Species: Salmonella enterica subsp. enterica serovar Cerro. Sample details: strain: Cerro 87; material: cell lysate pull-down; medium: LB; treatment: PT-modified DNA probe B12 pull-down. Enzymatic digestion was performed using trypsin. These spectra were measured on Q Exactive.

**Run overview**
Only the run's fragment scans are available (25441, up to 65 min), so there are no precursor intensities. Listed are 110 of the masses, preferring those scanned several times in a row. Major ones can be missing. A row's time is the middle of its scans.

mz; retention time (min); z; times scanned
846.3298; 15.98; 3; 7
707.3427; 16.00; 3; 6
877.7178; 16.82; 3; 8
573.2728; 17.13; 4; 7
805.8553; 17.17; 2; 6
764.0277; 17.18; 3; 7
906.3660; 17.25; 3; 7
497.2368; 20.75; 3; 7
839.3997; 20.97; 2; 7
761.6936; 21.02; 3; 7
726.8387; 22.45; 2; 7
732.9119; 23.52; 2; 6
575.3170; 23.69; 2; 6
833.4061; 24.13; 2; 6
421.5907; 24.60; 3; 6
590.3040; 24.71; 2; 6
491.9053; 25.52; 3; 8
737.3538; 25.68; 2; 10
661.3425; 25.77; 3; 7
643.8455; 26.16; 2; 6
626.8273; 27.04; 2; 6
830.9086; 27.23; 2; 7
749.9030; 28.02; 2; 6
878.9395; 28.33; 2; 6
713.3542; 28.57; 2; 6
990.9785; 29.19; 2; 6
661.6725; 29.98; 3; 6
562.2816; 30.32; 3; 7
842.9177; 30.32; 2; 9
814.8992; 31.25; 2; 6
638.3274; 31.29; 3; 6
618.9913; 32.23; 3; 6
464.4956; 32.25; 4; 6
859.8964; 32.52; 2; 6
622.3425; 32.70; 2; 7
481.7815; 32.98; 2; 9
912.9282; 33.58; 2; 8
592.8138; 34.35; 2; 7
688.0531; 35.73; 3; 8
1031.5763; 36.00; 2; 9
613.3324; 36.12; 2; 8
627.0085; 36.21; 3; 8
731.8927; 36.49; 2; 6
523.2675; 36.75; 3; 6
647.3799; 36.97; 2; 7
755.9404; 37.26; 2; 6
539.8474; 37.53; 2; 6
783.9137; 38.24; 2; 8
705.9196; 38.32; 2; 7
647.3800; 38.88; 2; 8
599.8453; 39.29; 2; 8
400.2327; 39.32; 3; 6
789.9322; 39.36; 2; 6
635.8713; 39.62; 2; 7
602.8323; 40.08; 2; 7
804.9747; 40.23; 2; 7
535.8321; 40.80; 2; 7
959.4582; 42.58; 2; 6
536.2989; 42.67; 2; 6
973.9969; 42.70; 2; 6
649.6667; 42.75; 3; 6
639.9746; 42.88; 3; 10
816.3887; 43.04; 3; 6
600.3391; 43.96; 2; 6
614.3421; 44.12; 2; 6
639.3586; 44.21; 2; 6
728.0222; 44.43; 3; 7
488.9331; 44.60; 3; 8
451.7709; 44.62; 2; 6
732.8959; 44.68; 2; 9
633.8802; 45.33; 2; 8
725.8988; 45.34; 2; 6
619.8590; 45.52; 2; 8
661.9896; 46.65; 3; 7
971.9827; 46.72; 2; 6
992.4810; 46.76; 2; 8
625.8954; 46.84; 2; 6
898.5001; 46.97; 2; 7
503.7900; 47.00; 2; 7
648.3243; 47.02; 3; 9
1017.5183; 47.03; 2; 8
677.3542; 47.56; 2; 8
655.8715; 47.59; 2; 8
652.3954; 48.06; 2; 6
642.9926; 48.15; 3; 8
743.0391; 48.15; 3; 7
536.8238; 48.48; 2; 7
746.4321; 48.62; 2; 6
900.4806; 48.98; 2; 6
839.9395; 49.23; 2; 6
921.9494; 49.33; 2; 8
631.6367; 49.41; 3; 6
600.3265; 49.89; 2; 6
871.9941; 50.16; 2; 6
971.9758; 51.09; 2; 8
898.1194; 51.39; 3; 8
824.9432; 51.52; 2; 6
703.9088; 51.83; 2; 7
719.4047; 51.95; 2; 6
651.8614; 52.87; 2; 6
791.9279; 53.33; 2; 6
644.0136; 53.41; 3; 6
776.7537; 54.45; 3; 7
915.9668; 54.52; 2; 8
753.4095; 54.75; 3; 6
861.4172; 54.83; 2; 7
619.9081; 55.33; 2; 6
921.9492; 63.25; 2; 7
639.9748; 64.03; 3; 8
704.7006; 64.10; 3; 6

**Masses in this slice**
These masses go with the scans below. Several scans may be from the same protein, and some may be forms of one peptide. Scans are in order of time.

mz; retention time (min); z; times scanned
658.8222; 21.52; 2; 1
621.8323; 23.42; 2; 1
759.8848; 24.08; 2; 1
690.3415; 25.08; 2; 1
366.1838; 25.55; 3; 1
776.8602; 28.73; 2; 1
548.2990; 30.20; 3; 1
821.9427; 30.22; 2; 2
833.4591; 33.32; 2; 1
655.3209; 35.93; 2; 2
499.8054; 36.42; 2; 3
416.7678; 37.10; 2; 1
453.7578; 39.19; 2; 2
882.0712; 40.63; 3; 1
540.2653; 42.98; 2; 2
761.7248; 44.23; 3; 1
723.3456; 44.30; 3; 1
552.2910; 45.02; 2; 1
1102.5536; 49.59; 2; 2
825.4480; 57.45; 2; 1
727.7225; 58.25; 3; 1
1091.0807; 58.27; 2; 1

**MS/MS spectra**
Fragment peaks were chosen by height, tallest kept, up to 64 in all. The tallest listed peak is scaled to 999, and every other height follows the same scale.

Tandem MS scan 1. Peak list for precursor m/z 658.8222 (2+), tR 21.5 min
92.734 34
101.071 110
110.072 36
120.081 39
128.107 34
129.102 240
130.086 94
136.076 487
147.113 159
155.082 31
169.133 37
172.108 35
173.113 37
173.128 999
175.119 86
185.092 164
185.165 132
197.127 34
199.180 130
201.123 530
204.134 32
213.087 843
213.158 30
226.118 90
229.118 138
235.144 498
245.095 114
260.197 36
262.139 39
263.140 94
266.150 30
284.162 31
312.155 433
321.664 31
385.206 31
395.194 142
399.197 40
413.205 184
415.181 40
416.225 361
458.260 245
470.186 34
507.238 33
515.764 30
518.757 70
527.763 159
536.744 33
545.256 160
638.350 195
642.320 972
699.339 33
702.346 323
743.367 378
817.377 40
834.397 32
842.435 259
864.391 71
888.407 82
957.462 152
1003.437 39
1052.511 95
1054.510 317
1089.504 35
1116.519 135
Ranking:
1. TVLDADPM[Oxidation]PVDK	very high
From: Cof-type HAD-IIB family hydrolase (A6E75_13965, A0A2T9QAU3)
Peak labels:
mz,ion
129.102,y1-H2O
130.086,y1-NH3
147.113,y1
173.128,a2
201.123,b2
262.139,y2
312.155,int. PVD
415.181,int. LDAD
458.260,y4
638.350,y6-CH4SO
702.346,y6
817.377,y7
888.407,y8
1003.437,y9
1116.519,y10

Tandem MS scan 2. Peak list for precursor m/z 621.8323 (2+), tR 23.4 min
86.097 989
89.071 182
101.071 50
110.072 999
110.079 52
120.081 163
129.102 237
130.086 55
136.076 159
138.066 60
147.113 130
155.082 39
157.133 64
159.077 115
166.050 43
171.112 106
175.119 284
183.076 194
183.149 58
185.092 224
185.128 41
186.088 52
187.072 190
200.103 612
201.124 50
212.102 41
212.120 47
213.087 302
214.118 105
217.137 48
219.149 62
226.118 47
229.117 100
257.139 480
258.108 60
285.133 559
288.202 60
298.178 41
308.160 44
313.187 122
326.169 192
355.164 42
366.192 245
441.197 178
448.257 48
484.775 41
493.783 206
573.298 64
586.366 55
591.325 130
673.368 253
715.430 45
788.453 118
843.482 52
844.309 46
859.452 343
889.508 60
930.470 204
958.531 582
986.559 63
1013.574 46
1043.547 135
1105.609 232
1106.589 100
Ranking:
1. HFVGSEIGQLR	very high
From: Arginine deiminase (arcA, Q8ZK33)
Peak labels:
mz,ion
86.097,immonium L/I
101.071,immonium Q
110.072,immonium H
120.081,immonium F
171.112,int. IG
175.119,y1
186.088,int. GQ
257.139,a2
285.133,b2
288.202,y2
366.192,b3-H2O
586.366,y5
859.452,y8
958.531,y9
1105.609,y10

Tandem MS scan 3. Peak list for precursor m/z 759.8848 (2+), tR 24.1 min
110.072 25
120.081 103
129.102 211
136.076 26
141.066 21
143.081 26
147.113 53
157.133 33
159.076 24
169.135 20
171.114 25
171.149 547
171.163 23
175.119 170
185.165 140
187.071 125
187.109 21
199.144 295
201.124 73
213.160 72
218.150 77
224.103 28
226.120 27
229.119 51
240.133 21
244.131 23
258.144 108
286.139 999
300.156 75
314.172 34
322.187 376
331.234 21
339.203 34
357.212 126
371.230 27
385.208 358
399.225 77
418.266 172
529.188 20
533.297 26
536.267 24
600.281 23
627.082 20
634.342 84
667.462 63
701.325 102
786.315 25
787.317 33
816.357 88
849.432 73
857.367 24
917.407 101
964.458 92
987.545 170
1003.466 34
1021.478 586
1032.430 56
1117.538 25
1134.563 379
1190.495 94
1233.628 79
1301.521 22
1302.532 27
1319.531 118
Ranking:
1. ADVVIGDNTTDSIAK	very high
From: Cof-type HAD-IIB family hydrolase (A6E75_13965, A0A2T9QAU3)
Peak labels:
mz,ion
129.102,y1-H2O
147.113,y1
159.076,a2
171.114,int. IG
171.149,int. VV-CO
185.165,int. VI-CO
187.071,b2
199.144,int. VV
201.124,y2-NH3
213.160,int. VI
218.150,y2
258.144,a3
286.139,b3
314.172,int. DVV
331.234,y3
357.212,a4
385.208,b4
418.266,y4
533.297,y5
634.342,y6
849.432,y8
964.458,y9
1003.466,y10-H2O
1021.478,y10
1117.538,y11-NH3
1134.563,y11
1233.628,y12

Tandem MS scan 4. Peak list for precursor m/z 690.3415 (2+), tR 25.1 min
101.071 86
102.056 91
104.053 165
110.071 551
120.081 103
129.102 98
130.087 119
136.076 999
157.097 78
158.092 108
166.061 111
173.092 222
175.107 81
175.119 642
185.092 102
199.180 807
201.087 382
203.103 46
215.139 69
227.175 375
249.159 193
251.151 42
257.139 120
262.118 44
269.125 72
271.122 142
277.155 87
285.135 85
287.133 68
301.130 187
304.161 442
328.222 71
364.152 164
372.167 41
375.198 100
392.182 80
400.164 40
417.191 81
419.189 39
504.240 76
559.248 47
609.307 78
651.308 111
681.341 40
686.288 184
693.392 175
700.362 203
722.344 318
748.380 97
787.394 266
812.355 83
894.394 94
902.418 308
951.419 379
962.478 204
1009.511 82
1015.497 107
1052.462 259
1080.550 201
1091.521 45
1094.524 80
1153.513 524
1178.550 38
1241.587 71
Ranking:
1. LITTGGDAFEAER	very high
From: Arginine deiminase (arcA, Q8ZK33)
Peak labels:
mz,ion
102.056,immonium E
120.081,immonium F
158.092,y1-NH3
175.119,y1
199.180,a2
227.175,b2
287.133,y2-NH3
304.161,y2
328.222,b3
375.198,y3
419.189,y7 2+
504.240,y4
651.308,y5
681.341,precursor-H2O 2+
722.344,y6
894.394,y8
951.419,y9
1052.462,y10
1153.513,y11
Probably mixed in: AEYLDSPAIDER [z=2] - b2 201.087, b3 364.152, y6 700.362, y7 787.394, y8 902.418, y9 1015.497

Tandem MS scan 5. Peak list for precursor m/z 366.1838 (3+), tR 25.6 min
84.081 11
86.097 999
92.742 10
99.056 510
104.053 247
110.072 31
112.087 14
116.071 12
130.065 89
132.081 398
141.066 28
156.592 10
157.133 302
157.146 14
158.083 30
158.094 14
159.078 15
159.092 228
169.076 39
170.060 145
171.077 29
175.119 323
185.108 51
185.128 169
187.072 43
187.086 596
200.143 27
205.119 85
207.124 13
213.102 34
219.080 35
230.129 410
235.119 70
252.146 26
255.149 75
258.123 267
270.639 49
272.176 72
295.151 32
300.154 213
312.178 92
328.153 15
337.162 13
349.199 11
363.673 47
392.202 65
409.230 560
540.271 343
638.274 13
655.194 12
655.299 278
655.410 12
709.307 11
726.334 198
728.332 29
Ranking:
1. AWLADMPHR	very high
From: Arginine deiminase (arcA, Q8ZK33)
Peak labels:
mz,ion
86.097,immonium L/I
104.053,immonium M
110.072,immonium H
112.087,immonium R-NH3
156.592,y2 2+
157.133,int. LA-CO
158.094,y1-NH3
159.078,int. AD-CO
159.092,immonium W
175.119,y1
185.128,int. LA
187.072,int. AD
205.119,y3 2+
207.124,int. PH-CO
230.129,a2
235.119,int. PH
258.123,b2
270.639,y4 2+
295.151,y2-NH3
300.154,int. LAD
312.178,y2
328.153,y5 2+
363.673,y6 2+
392.202,y3-NH3
409.230,y3
540.271,y4
638.274,y5-NH3
655.299,y5
709.307,y6-NH3
726.334,y6

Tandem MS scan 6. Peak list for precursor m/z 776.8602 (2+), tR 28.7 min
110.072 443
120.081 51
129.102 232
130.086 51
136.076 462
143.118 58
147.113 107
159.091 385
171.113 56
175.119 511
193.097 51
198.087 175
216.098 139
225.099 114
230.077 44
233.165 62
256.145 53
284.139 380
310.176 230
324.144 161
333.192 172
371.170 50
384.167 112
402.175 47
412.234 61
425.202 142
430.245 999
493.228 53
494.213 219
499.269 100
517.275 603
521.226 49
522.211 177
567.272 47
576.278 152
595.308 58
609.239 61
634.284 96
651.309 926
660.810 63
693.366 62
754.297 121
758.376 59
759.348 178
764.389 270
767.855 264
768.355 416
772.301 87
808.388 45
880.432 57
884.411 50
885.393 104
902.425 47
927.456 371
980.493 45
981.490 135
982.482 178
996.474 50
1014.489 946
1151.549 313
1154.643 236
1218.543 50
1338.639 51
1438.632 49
Ranking:
1. QSWHSYIPYTDR	very high
From: NADH-quinone oxidoreductase subunit C/D (nuoC, P0A1Y6)
Peak labels:
mz,ion
110.072,immonium H
136.076,immonium Y
159.091,immonium W
175.119,y1
198.087,b2-H2O
216.098,b2
225.099,int. HS
324.144,int. WH
384.167,b3-H2O
402.175,b3
521.226,b4-H2O
522.211,b4-NH3
567.272,y9-H2O 2+
576.278,y9 2+
609.239,b5-NH3
634.284,y5-NH3
651.309,y5
660.810,y10-NH3 2+
764.389,y6
767.855,precursor-H2O 2+
768.355,precursor-NH3 2+
772.301,b6-NH3
884.411,b7-H2O
885.393,b7-NH3
927.456,y7
996.474,y8-H2O
1014.489,y8
1151.549,y9

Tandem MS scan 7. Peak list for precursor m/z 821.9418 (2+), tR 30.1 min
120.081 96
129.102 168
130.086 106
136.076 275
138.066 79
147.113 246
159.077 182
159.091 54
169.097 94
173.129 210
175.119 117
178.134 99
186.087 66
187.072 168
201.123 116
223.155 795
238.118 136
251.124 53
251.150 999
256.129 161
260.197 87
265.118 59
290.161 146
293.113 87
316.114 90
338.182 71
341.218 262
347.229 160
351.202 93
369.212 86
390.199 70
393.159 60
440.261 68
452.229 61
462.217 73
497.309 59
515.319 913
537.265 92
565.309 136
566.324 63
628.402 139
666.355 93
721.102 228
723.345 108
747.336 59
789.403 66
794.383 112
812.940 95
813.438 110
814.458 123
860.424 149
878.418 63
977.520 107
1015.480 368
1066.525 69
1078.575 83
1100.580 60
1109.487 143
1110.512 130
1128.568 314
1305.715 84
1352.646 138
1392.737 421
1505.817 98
Ranking:
1. HLSGGLTYGEIPASIK	very high
From: Arginine deiminase (arcA, Q8ZK33)
Peak labels:
mz,ion
129.102,y1-H2O
130.086,y1-NH3
136.076,immonium Y
147.113,y1
159.077,int. AS
169.097,int. PA
173.129,int. LS-CO
187.072,int. GE
201.123,int. LS
223.155,a2
238.118,int. PAS-H2O
251.150,b2
256.129,int. PAS
260.197,y2
265.118,int. TY
338.182,b3
347.229,y3
369.212,int. IPAS
452.229,b5
497.309,y5-H2O
515.319,y5
565.309,b6
628.402,y6
666.355,b7
812.940,precursor-H2O 2+
813.438,precursor-H2O 2+ M+1
814.458,y8
1015.480,b10
1078.575,y10
1100.580,a11
1128.568,b11
1305.715,y13
1392.737,y14
1505.817,y15

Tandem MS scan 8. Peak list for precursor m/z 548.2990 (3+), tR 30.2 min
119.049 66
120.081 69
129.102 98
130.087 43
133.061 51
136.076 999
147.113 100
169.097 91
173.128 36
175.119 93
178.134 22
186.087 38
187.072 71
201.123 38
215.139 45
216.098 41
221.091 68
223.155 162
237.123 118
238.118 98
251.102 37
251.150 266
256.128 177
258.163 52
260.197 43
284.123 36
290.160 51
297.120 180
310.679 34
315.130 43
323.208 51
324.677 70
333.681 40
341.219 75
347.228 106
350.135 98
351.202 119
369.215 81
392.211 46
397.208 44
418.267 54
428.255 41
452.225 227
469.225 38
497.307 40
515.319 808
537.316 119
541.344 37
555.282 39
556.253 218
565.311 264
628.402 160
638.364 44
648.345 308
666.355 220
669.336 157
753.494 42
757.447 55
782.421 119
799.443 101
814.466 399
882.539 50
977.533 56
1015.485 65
Same neutral mass as scan 7, in a different charge state and at about the same time. Recurring here: scan 7's b7, b10, y1, y2, y3, y5, y6 and y8.
Ranking:
1. HLSGGLTYGEIPASIK	very high
From: Arginine deiminase (arcA, Q8ZK33)
Peak labels:
mz,ion
129.102,y1-H2O
130.087,y1-NH3
136.076,immonium Y
147.113,y1
169.097,int. PA
187.072,int. GE
201.123,y4-NH3 2+
215.139,int. LT
221.091,int. YG
223.155,a2
238.118,int. PAS-H2O
251.150,b2
256.128,int. PAS
258.163,y5 2+
260.197,y2
324.677,b7-H2O 2+
333.681,b7 2+
347.228,y3
350.135,int. YGE
369.215,int. IPAS
397.208,int. GEIP
418.267,y4
452.225,b5
497.307,y5-H2O
515.319,y5
537.316,a6
565.311,b6
628.402,y6
638.364,a7
648.345,b7-H2O
666.355,b7
757.447,y7
814.466,y8
977.533,y9
1015.485,b10

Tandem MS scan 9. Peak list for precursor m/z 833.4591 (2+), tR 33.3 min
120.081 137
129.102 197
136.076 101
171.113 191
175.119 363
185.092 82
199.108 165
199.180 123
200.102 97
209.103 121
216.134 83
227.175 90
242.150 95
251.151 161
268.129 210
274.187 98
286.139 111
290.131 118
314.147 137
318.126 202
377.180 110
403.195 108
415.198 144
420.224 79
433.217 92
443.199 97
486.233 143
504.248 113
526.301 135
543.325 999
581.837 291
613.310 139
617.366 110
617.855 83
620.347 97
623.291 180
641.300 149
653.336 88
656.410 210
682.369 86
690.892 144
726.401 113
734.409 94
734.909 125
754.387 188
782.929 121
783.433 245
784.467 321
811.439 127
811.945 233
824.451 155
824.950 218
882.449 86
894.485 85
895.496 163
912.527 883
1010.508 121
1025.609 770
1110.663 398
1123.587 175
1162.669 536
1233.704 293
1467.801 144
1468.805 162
Ranking:
1. TPSFAHLQQIPSAIR	very high
From: NADH-quinone oxidoreductase subunit C/D (nuoC, P0A1Y6)
Peak labels:
mz,ion
120.081,immonium F
171.113,a2
175.119,y1
185.092,int. PS
199.108,b2
209.103,int. AH
242.150,int. LQ
251.151,int. HL
268.129,b3-H2O
286.139,b3
403.195,int. PSFA
415.198,b4-H2O
486.233,b5-H2O
504.248,b5
526.301,y5-NH3
543.325,y5
581.837,y10 2+
613.310,a6
617.366,y11 2+
623.291,b6-H2O
641.300,b6
653.336,int. PSFAHL
656.410,y6
682.369,y12-NH3 2+
690.892,y12 2+
734.409,y13 2+
734.909,y13 2+ M+1
754.387,b7
782.929,y14 2+
784.467,y7
824.451,precursor-H2O 2+
824.950,precursor-NH3 2+
882.449,b8
895.496,y8-NH3
912.527,y8
1010.508,b9
1025.609,y9
1123.587,b10
1162.669,y10
1233.704,y11
1467.801,y13
1468.805,y13 M+1

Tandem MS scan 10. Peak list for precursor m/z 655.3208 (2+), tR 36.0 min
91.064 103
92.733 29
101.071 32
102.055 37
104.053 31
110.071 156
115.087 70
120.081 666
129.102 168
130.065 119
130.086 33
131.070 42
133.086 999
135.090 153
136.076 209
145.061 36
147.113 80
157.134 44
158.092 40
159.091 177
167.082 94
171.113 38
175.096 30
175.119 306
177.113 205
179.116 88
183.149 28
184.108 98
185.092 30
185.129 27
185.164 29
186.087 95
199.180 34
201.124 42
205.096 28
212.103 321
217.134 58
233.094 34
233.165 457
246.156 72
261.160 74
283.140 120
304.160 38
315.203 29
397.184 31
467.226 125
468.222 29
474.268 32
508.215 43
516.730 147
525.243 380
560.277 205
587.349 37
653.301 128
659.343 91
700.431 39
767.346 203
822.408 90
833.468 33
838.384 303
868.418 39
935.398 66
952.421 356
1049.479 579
Ranking:
1. LFPNANWYER	very high
From: NADH-quinone oxidoreductase subunit C/D (nuoC, P0A1Y6)
Peak labels:
mz,ion
102.055,immonium E
120.081,immonium F
136.076,immonium Y
158.092,y1-NH3
159.091,immonium W
175.119,y1
184.108,int. PN-CO
186.087,int. NA
212.103,int. PN
233.165,a2
261.160,b2
283.140,int. PNA
304.160,y2
397.184,int. PNAN
467.226,y3
516.730,y8-NH3 2+
525.243,y8 2+
653.301,y4
767.346,y5
838.384,y6
935.398,y7-NH3
952.421,y7
1049.479,y8

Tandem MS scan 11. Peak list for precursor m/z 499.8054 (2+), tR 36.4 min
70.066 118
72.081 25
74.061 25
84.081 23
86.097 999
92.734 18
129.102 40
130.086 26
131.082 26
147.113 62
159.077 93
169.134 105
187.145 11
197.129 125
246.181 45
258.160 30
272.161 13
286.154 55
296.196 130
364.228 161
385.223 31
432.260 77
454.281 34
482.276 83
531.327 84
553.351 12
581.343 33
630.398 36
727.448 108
Ranking:
1. TGIPVVWVK	very high
From: NADH-quinone oxidoreductase subunit C/D (nuoC, P0A1Y6)
Peak labels:
mz,ion
70.066,immonium P
72.081,immonium V
74.061,a1
84.081,immonium K-NH3
86.097,immonium L/I
129.102,y1-H2O
130.086,y1-NH3
131.082,a2
147.113,y1
159.077,b2
169.134,int. PV-CO
197.129,int. PV
246.181,y2
258.160,int. VW-CO
272.161,b3
286.154,int. VW
296.196,int. PVV
364.228,y6 2+
385.223,int. VVW
432.260,y3
482.276,int. PVVW
531.327,y4
581.343,int. PVVWV
630.398,y5
727.448,y6

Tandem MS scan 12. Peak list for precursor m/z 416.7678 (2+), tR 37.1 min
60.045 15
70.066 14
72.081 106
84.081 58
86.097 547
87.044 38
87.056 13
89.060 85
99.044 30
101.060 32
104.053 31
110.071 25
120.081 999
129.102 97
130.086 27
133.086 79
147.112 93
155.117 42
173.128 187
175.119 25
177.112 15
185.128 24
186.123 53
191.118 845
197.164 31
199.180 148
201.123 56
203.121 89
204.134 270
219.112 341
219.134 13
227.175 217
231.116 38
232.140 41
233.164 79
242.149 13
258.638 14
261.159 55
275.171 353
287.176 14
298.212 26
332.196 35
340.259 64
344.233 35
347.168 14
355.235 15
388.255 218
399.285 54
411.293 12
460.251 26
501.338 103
Ranking:
1. AFLLLAGK	very high
From: Lipopolysaccharide 1,2-glucosyltransferase (waaJ, P19817)
Peak labels:
mz,ion
84.081,immonium K-NH3
86.097,immonium L/I
120.081,immonium F
129.102,y1-H2O
130.086,y1-NH3
147.112,y1
185.128,int. LA
186.123,y2-H2O
191.118,a2
199.180,int. LL-CO
204.134,y2
219.112,b2
227.175,int. LL
233.164,int. FL-CO
242.149,int. LAG
261.159,int. FL
275.171,y3
298.212,int. LLA
332.196,b3
340.259,int. LLL
355.235,int. LLAG
388.255,y4
411.293,int. LLLA
501.338,y5

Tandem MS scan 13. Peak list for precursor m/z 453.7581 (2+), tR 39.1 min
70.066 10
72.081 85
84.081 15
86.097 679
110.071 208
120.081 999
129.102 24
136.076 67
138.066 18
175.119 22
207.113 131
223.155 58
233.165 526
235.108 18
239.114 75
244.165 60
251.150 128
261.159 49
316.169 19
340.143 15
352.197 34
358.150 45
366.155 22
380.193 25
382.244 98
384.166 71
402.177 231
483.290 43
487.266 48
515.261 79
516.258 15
Ranking:
1. FIYTHLL	high
From: Cof-type HAD-IIB family hydrolase (A6E75_13965, A0A2T9QAU3)
Peak labels:
mz,ion
86.097,immonium L/I
110.071,immonium H
120.081,immonium F
136.076,immonium Y
223.155,int. HL-CO
233.165,a2
239.114,int. TH
251.150,int. HL
261.159,b2
352.197,int. THL
382.244,y3
384.166,int. YTH-H2O
402.177,int. YTH
483.290,y4
515.261,int. IYTH

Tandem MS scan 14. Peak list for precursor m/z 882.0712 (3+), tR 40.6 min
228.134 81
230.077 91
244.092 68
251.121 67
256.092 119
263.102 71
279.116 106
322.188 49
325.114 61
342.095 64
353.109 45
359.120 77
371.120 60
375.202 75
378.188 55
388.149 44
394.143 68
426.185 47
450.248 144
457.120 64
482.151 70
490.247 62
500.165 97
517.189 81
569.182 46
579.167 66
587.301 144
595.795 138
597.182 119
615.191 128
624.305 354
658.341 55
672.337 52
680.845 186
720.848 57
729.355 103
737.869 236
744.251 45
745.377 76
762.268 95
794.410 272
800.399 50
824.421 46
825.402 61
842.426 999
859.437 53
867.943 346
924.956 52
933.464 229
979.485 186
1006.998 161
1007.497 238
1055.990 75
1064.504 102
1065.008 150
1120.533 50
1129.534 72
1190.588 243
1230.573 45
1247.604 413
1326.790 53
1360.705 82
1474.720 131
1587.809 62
Ranking:
1. GTDNEDFMFLNLGPNHPSAHGAFR	very high
From: NADH-quinone oxidoreductase subunit C/D (nuoC, P0A1Y6)
Peak labels:
mz,ion
228.134,int. LN
230.077,int. DN
244.092,int. NE
251.121,int. FM-CO
256.092,b3-H2O
263.102,int. DF
279.116,int. FM
322.188,y2
359.120,int. DNE
371.120,b4-NH3
375.202,int. FLN
388.149,b4
394.143,int. DFM
426.185,int. FMF
450.248,y4
490.247,y9 2+
500.165,b5-NH3
517.189,b5
587.301,y5
595.795,y11 2+
615.191,b6-NH3
624.305,y12 2+
658.341,y6
672.337,y13-NH3 2+
680.845,y13 2+
729.355,y14-NH3 2+
737.869,y14 2+
745.377,y7
794.410,y15 2+
824.421,y8-H2O
825.402,y8-NH3
842.426,y8
859.437,y16-NH3 2+
867.943,y16 2+
924.956,y17-NH3 2+
933.464,y17 2+
979.485,y9
1006.998,y18 2+
1007.497,y18 2+ M+1
1055.990,y19-NH3 2+
1064.504,y19 2+
1065.008,y19 2+ M+1
1190.588,y11
1230.573,y12-NH3
1247.604,y12
1474.720,y14
1587.809,y15

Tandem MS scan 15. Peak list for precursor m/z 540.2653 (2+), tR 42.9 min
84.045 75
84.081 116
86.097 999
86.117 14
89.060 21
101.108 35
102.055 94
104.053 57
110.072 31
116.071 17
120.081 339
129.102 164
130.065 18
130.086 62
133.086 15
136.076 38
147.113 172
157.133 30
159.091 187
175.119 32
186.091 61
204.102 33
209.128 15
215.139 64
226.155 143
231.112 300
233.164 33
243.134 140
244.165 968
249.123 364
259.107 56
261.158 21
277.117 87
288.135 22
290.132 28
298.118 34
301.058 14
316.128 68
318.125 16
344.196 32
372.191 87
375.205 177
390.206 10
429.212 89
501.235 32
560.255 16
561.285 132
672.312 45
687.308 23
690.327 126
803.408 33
Ranking:
1. EFLEWMPK	very high
From: NADH-quinone oxidoreductase subunit C/D (nuoC, P0A1Y6)
Peak labels:
mz,ion
84.045,immonium E-H2O
84.081,immonium K-NH3
86.097,immonium L/I
101.108,immonium K
102.055,a1
104.053,immonium M
120.081,immonium F
129.102,y1-H2O
130.086,y1-NH3
147.113,y1
159.091,immonium W
215.139,int. LE-CO
226.155,y2-H2O
233.164,int. FL-CO
243.134,int. LE
244.165,y2
249.123,a2
259.107,b2-H2O
261.158,int. FL
277.117,b2
288.135,int. EW-CO
290.132,int. WM-CO
298.118,int. EW-H2O
316.128,int. EW
318.125,int. WM
372.191,b3-H2O
375.205,y3
429.212,int. LEW
501.235,b4-H2O
560.255,int. LEWM
561.285,y4
672.312,y5-H2O
687.308,b5-H2O
690.327,y5
803.408,y6

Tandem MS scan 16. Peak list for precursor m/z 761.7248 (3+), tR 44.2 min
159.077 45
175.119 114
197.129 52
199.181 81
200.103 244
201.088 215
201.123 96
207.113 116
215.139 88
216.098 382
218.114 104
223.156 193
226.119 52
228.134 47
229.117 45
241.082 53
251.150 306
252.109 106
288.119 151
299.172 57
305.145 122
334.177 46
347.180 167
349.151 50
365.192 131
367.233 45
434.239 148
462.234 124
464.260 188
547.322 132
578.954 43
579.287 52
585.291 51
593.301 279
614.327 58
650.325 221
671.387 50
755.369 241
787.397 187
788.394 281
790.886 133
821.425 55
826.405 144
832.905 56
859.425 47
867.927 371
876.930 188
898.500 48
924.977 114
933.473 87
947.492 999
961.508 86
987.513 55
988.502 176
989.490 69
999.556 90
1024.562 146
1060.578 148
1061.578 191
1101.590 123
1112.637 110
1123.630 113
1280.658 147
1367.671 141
Ranking: no peptide assigned

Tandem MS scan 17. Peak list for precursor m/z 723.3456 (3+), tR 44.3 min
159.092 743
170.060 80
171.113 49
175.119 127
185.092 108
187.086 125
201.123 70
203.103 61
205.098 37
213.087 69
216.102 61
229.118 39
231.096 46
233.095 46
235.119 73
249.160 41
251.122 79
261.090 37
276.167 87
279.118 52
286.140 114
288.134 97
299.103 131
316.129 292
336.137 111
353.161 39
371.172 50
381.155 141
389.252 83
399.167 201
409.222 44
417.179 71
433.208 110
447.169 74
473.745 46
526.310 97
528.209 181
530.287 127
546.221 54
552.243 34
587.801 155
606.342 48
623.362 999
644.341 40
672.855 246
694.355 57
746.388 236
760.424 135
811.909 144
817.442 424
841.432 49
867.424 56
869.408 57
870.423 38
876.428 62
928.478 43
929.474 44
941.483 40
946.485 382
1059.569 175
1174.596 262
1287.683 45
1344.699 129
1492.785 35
Ranking:
1. ETWEMFGIDIEGHPHLTR	very high
From: NADH-quinone oxidoreductase subunit C/D (nuoC, P0A1Y6)
Peak labels:
mz,ion
159.092,immonium W
171.113,int. GI
175.119,y1
201.123,int. ID-CO
203.103,a2
205.098,int. FG
213.087,b2-H2O
229.118,int. ID
231.096,b2
233.095,int. EM-CO
235.119,int. HP
251.122,int. MF-CO
261.090,int. EM
276.167,y2
279.118,int. MF
286.140,int. GID
288.134,int. TW
316.129,int. WE
336.137,int. MFG
389.252,y3
399.167,b3-H2O
409.222,y7 2+
417.179,b3
433.208,int. FGID
447.169,int. WEM
473.745,y8 2+
526.310,y4
528.209,b4-H2O
530.287,y9 2+
546.221,b4
587.801,y10 2+
606.342,y5-NH3
623.362,y5
644.341,y11 2+
672.855,y12 2+
746.388,y13 2+
760.424,y6
811.909,y14 2+
817.442,y7
867.424,y15-H2O 2+
876.428,y15 2+
928.478,y8-H2O
929.474,y8-H2O M+1
946.485,y8
1059.569,y9
1174.596,y10
1287.683,y11
1344.699,y12

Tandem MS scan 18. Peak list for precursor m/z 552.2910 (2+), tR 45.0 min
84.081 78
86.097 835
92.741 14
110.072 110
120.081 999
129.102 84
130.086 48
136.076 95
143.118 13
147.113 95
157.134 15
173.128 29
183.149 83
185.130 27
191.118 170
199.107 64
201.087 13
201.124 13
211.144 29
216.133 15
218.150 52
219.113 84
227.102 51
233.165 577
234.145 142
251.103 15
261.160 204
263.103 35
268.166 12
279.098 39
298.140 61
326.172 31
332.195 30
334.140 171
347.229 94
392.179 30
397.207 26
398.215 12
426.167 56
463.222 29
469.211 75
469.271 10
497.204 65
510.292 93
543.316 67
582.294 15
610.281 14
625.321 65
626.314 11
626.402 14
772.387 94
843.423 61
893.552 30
Ranking:
1. LFAFDYLSK	very high
From: Lipopolysaccharide 1,2-glucosyltransferase (waaJ, P19817)
Peak labels:
mz,ion
84.081,immonium K-NH3
86.097,immonium L/I
120.081,immonium F
129.102,y1-H2O
130.086,y1-NH3
136.076,immonium Y
147.113,y1
173.128,int. LS-CO
191.118,int. FA-CO
201.124,int. LS
216.133,y2-H2O
219.113,int. FA
233.165,a2
234.145,y2
251.103,int. DY-CO
261.160,b2
263.103,int. FD
279.098,int. DY
332.195,b3
334.140,int. AFD
347.229,y3
392.179,int. DYL
426.167,int. FDY
497.204,int. AFDY
510.292,y4
625.321,y5
772.387,y6
843.423,y7

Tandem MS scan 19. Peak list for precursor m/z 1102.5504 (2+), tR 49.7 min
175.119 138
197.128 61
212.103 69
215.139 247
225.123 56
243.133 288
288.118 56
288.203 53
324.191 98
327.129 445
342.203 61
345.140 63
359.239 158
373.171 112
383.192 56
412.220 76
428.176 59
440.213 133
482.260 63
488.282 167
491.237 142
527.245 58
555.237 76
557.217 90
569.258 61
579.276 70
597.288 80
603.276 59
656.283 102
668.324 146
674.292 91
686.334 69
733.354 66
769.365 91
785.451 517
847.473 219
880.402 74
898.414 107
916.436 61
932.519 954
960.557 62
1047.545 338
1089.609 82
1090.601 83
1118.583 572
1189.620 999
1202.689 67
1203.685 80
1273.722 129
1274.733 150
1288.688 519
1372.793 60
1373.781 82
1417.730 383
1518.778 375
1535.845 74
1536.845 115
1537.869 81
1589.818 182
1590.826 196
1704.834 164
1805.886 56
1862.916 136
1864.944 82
Ranking: unknown

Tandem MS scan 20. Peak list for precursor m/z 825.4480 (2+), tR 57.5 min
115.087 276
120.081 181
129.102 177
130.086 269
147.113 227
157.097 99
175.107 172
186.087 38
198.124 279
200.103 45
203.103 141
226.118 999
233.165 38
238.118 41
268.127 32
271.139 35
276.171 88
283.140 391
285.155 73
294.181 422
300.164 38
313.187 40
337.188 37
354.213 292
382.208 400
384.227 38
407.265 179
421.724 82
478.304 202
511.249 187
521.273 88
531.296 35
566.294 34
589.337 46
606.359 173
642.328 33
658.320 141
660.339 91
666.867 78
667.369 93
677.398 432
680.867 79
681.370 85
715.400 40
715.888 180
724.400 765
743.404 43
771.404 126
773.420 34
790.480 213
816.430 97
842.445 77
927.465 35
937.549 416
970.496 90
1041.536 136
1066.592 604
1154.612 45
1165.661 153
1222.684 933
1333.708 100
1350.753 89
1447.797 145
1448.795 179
Ranking:
1. TTPQGVEFLAQALFK	very high
From: Arginine deiminase (arcA, Q8ZK33)
Peak labels:
mz,ion
120.081,immonium F
129.102,y1-H2O
130.086,y1-NH3
147.113,y1
157.097,int. GV
175.107,a2
186.087,int. QG
198.124,int. PQ-CO
200.103,int. AQ
203.103,b2
226.118,int. PQ
271.139,int. AQA
276.171,y2-H2O
283.140,int. PQG
285.155,int. QGV
294.181,y2
313.187,int. LAQ
382.208,int. PQGV
384.227,int. LAQA
407.265,y3
478.304,y4
511.249,int. PQGVE
566.294,b6-H2O
589.337,y5-NH3
606.359,y5
658.320,int. PQGVEF
666.867,y12-H2O 2+
667.369,y12-H2O 2+ M+1
677.398,y6
715.400,y13-H2O 2+
715.888,y13-NH3 2+
724.400,y13 2+
790.480,y7
937.549,y8
1066.592,y9
1165.661,y10
1222.684,y11
1333.708,y12-NH3
1350.753,y12
1447.797,y13
1448.795,y13 M+1

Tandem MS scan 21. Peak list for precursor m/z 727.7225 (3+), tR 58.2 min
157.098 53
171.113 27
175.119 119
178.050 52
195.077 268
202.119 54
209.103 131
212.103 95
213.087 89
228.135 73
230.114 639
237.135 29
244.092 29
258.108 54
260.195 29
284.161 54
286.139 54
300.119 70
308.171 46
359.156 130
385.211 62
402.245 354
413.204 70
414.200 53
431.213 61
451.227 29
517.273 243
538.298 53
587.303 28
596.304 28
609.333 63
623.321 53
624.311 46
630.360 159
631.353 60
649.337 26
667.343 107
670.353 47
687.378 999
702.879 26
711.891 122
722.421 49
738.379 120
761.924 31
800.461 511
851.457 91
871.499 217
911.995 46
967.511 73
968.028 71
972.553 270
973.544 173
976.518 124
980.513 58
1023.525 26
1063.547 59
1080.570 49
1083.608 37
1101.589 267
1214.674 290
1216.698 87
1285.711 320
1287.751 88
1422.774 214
Ranking:
1. TQESTLVHALETALGIDQVR	very high
From: Arginine deiminase (arcA, Q8ZK33)
Peak labels:
mz,ion
171.113,int. LG
175.119,y1
202.119,a2
209.103,int. HA
212.103,b2-H2O
213.087,b2-NH3
228.135,int. QV
230.114,b2
237.135,int. VH
244.092,int. DQ
258.108,int. QE
286.139,int. GID
308.171,int. VHA
359.156,b3
402.245,y3
414.200,int. GIDQ
431.213,int. ESTL
451.227,int. HALE
517.273,y4
596.304,b11-H2O 2+
630.360,y5
670.353,y6-NH3
687.378,y6
702.879,y13-H2O 2+
711.891,y13 2+
800.461,y7
871.499,y8
967.511,y18-H2O 2+
972.553,y9
976.518,y18 2+
1063.547,b10-NH3
1080.570,b10
1101.589,y10
1214.674,y11
1285.711,y12
1422.774,y13

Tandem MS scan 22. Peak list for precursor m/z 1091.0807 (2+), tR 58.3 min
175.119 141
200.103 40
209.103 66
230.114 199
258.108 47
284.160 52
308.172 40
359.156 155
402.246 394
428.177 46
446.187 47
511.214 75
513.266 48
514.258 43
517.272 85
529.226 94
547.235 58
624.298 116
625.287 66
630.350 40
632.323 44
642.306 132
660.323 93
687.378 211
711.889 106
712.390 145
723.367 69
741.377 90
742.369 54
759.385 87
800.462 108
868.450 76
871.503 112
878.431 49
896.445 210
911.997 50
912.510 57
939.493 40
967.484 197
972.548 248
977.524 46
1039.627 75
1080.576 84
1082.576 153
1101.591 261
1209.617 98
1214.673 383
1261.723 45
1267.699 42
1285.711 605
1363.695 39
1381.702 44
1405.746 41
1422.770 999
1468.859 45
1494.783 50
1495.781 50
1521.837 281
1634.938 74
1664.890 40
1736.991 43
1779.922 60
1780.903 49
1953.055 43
The same neutral mass as scan 21, at another charge and at about the same time. The peaks in common include that scan's y7, y8, y9, y10, y11, y12, y13 and y13 2+.
Ranking:
1. TQESTLVHALETALGIDQVR	very high
From: Arginine deiminase (arcA, Q8ZK33)
Peak labels:
mz,ion
175.119,y1
209.103,int. HA
230.114,b2
258.108,int. QE
308.172,int. VHA
359.156,b3
402.246,y3
428.177,b4-H2O
446.187,b4
517.272,y4
529.226,b5-H2O
547.235,b5
630.350,y5
632.323,a6
642.306,b6-H2O
660.323,b6
687.378,y6
711.889,y13 2+
712.390,y13 2+ M+1
741.377,b7-H2O
742.369,b7-NH3
759.385,b7
800.462,y7
868.450,a8
871.503,y8
878.431,b8-H2O
896.445,b8
911.997,y17 2+
939.493,a9
967.484,b9
972.548,y9
1080.576,b10
1082.576,precursor-NH3 2+
1101.591,y10
1209.617,b11
1214.673,y11
1267.699,y12-H2O
1285.711,y12
1363.695,b13-H2O
1381.702,b13
1405.746,y13-NH3
1422.770,y13
1494.783,b14
1495.781,b14 M+1
1521.837,y14
1634.938,y15
1664.890,b16
1779.922,b17

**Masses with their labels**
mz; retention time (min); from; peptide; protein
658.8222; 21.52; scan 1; TVLDADPM[Oxidation]PVDK; Cof-type HAD-IIB family hydrolase (A0A2T9QAU3)
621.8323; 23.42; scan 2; HFVGSEIGQLR; arcA
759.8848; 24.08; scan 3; ADVVIGDNTTDSIAK; Cof-type HAD-IIB family hydrolase (A0A2T9QAU3)
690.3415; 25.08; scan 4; LITTGGDAFEAER; arcA
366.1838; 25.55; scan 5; AWLADMPHR; arcA
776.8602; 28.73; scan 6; QSWHSYIPYTDR; nuoC
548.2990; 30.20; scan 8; HLSGGLTYGEIPASIK; arcA
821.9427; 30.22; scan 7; HLSGGLTYGEIPASIK; arcA
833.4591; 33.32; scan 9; TPSFAHLQQIPSAIR; nuoC
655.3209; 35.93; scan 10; LFPNANWYER; nuoC
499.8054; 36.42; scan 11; TGIPVVWVK; nuoC
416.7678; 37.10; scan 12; AFLLLAGK; waaJ
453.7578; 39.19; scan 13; FIYTHLL; Cof-type HAD-IIB family hydrolase (A0A2T9QAU3)
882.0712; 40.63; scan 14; GTDNEDFMFLNLGPNHPSAHGAFR; nuoC
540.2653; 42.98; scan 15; EFLEWMPK; nuoC
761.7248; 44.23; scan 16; not assigned; -
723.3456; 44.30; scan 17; ETWEMFGIDIEGHPHLTR; nuoC
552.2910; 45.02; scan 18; LFAFDYLSK; waaJ
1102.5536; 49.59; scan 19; not assigned; -
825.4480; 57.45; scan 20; TTPQGVEFLAQALFK; arcA
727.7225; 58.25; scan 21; TQESTLVHALETALGIDQVR; arcA
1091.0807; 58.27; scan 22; TQESTLVHALETALGIDQVR; arcA

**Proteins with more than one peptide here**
- Scans 1, 3 and 13: 3 peptides of Cof-type HAD-IIB family hydrolase (A6E75_13965, A0A2T9QAU3). These scans cover residues 78-89 and 251-272 of its 272 residues.
- Scans 2, 4, 5, 7, 8, 20, 21 and 22: 6 peptides of Arginine deiminase (arcA, Q8ZK33). These scans cover residues 4-14, 105-113, 118-133, 236-250 and 310-342 of its 406 residues.
- Scans 6, 9, 10, 11, 14, 15 and 17: 7 peptides of NADH-quinone oxidoreductase subunit C/D (nuoC, P0A1Y6). These scans cover residues 41-49, 126-153, 205-228, 259-270, 378-385 and 559-573 of its 596 residues.
- Scans 12 and 18: 2 peptides of Lipopolysaccharide 1,2-glucosyltransferase (waaJ, P19817). These scans cover residues 110-118 and 197-204 of its 336 residues.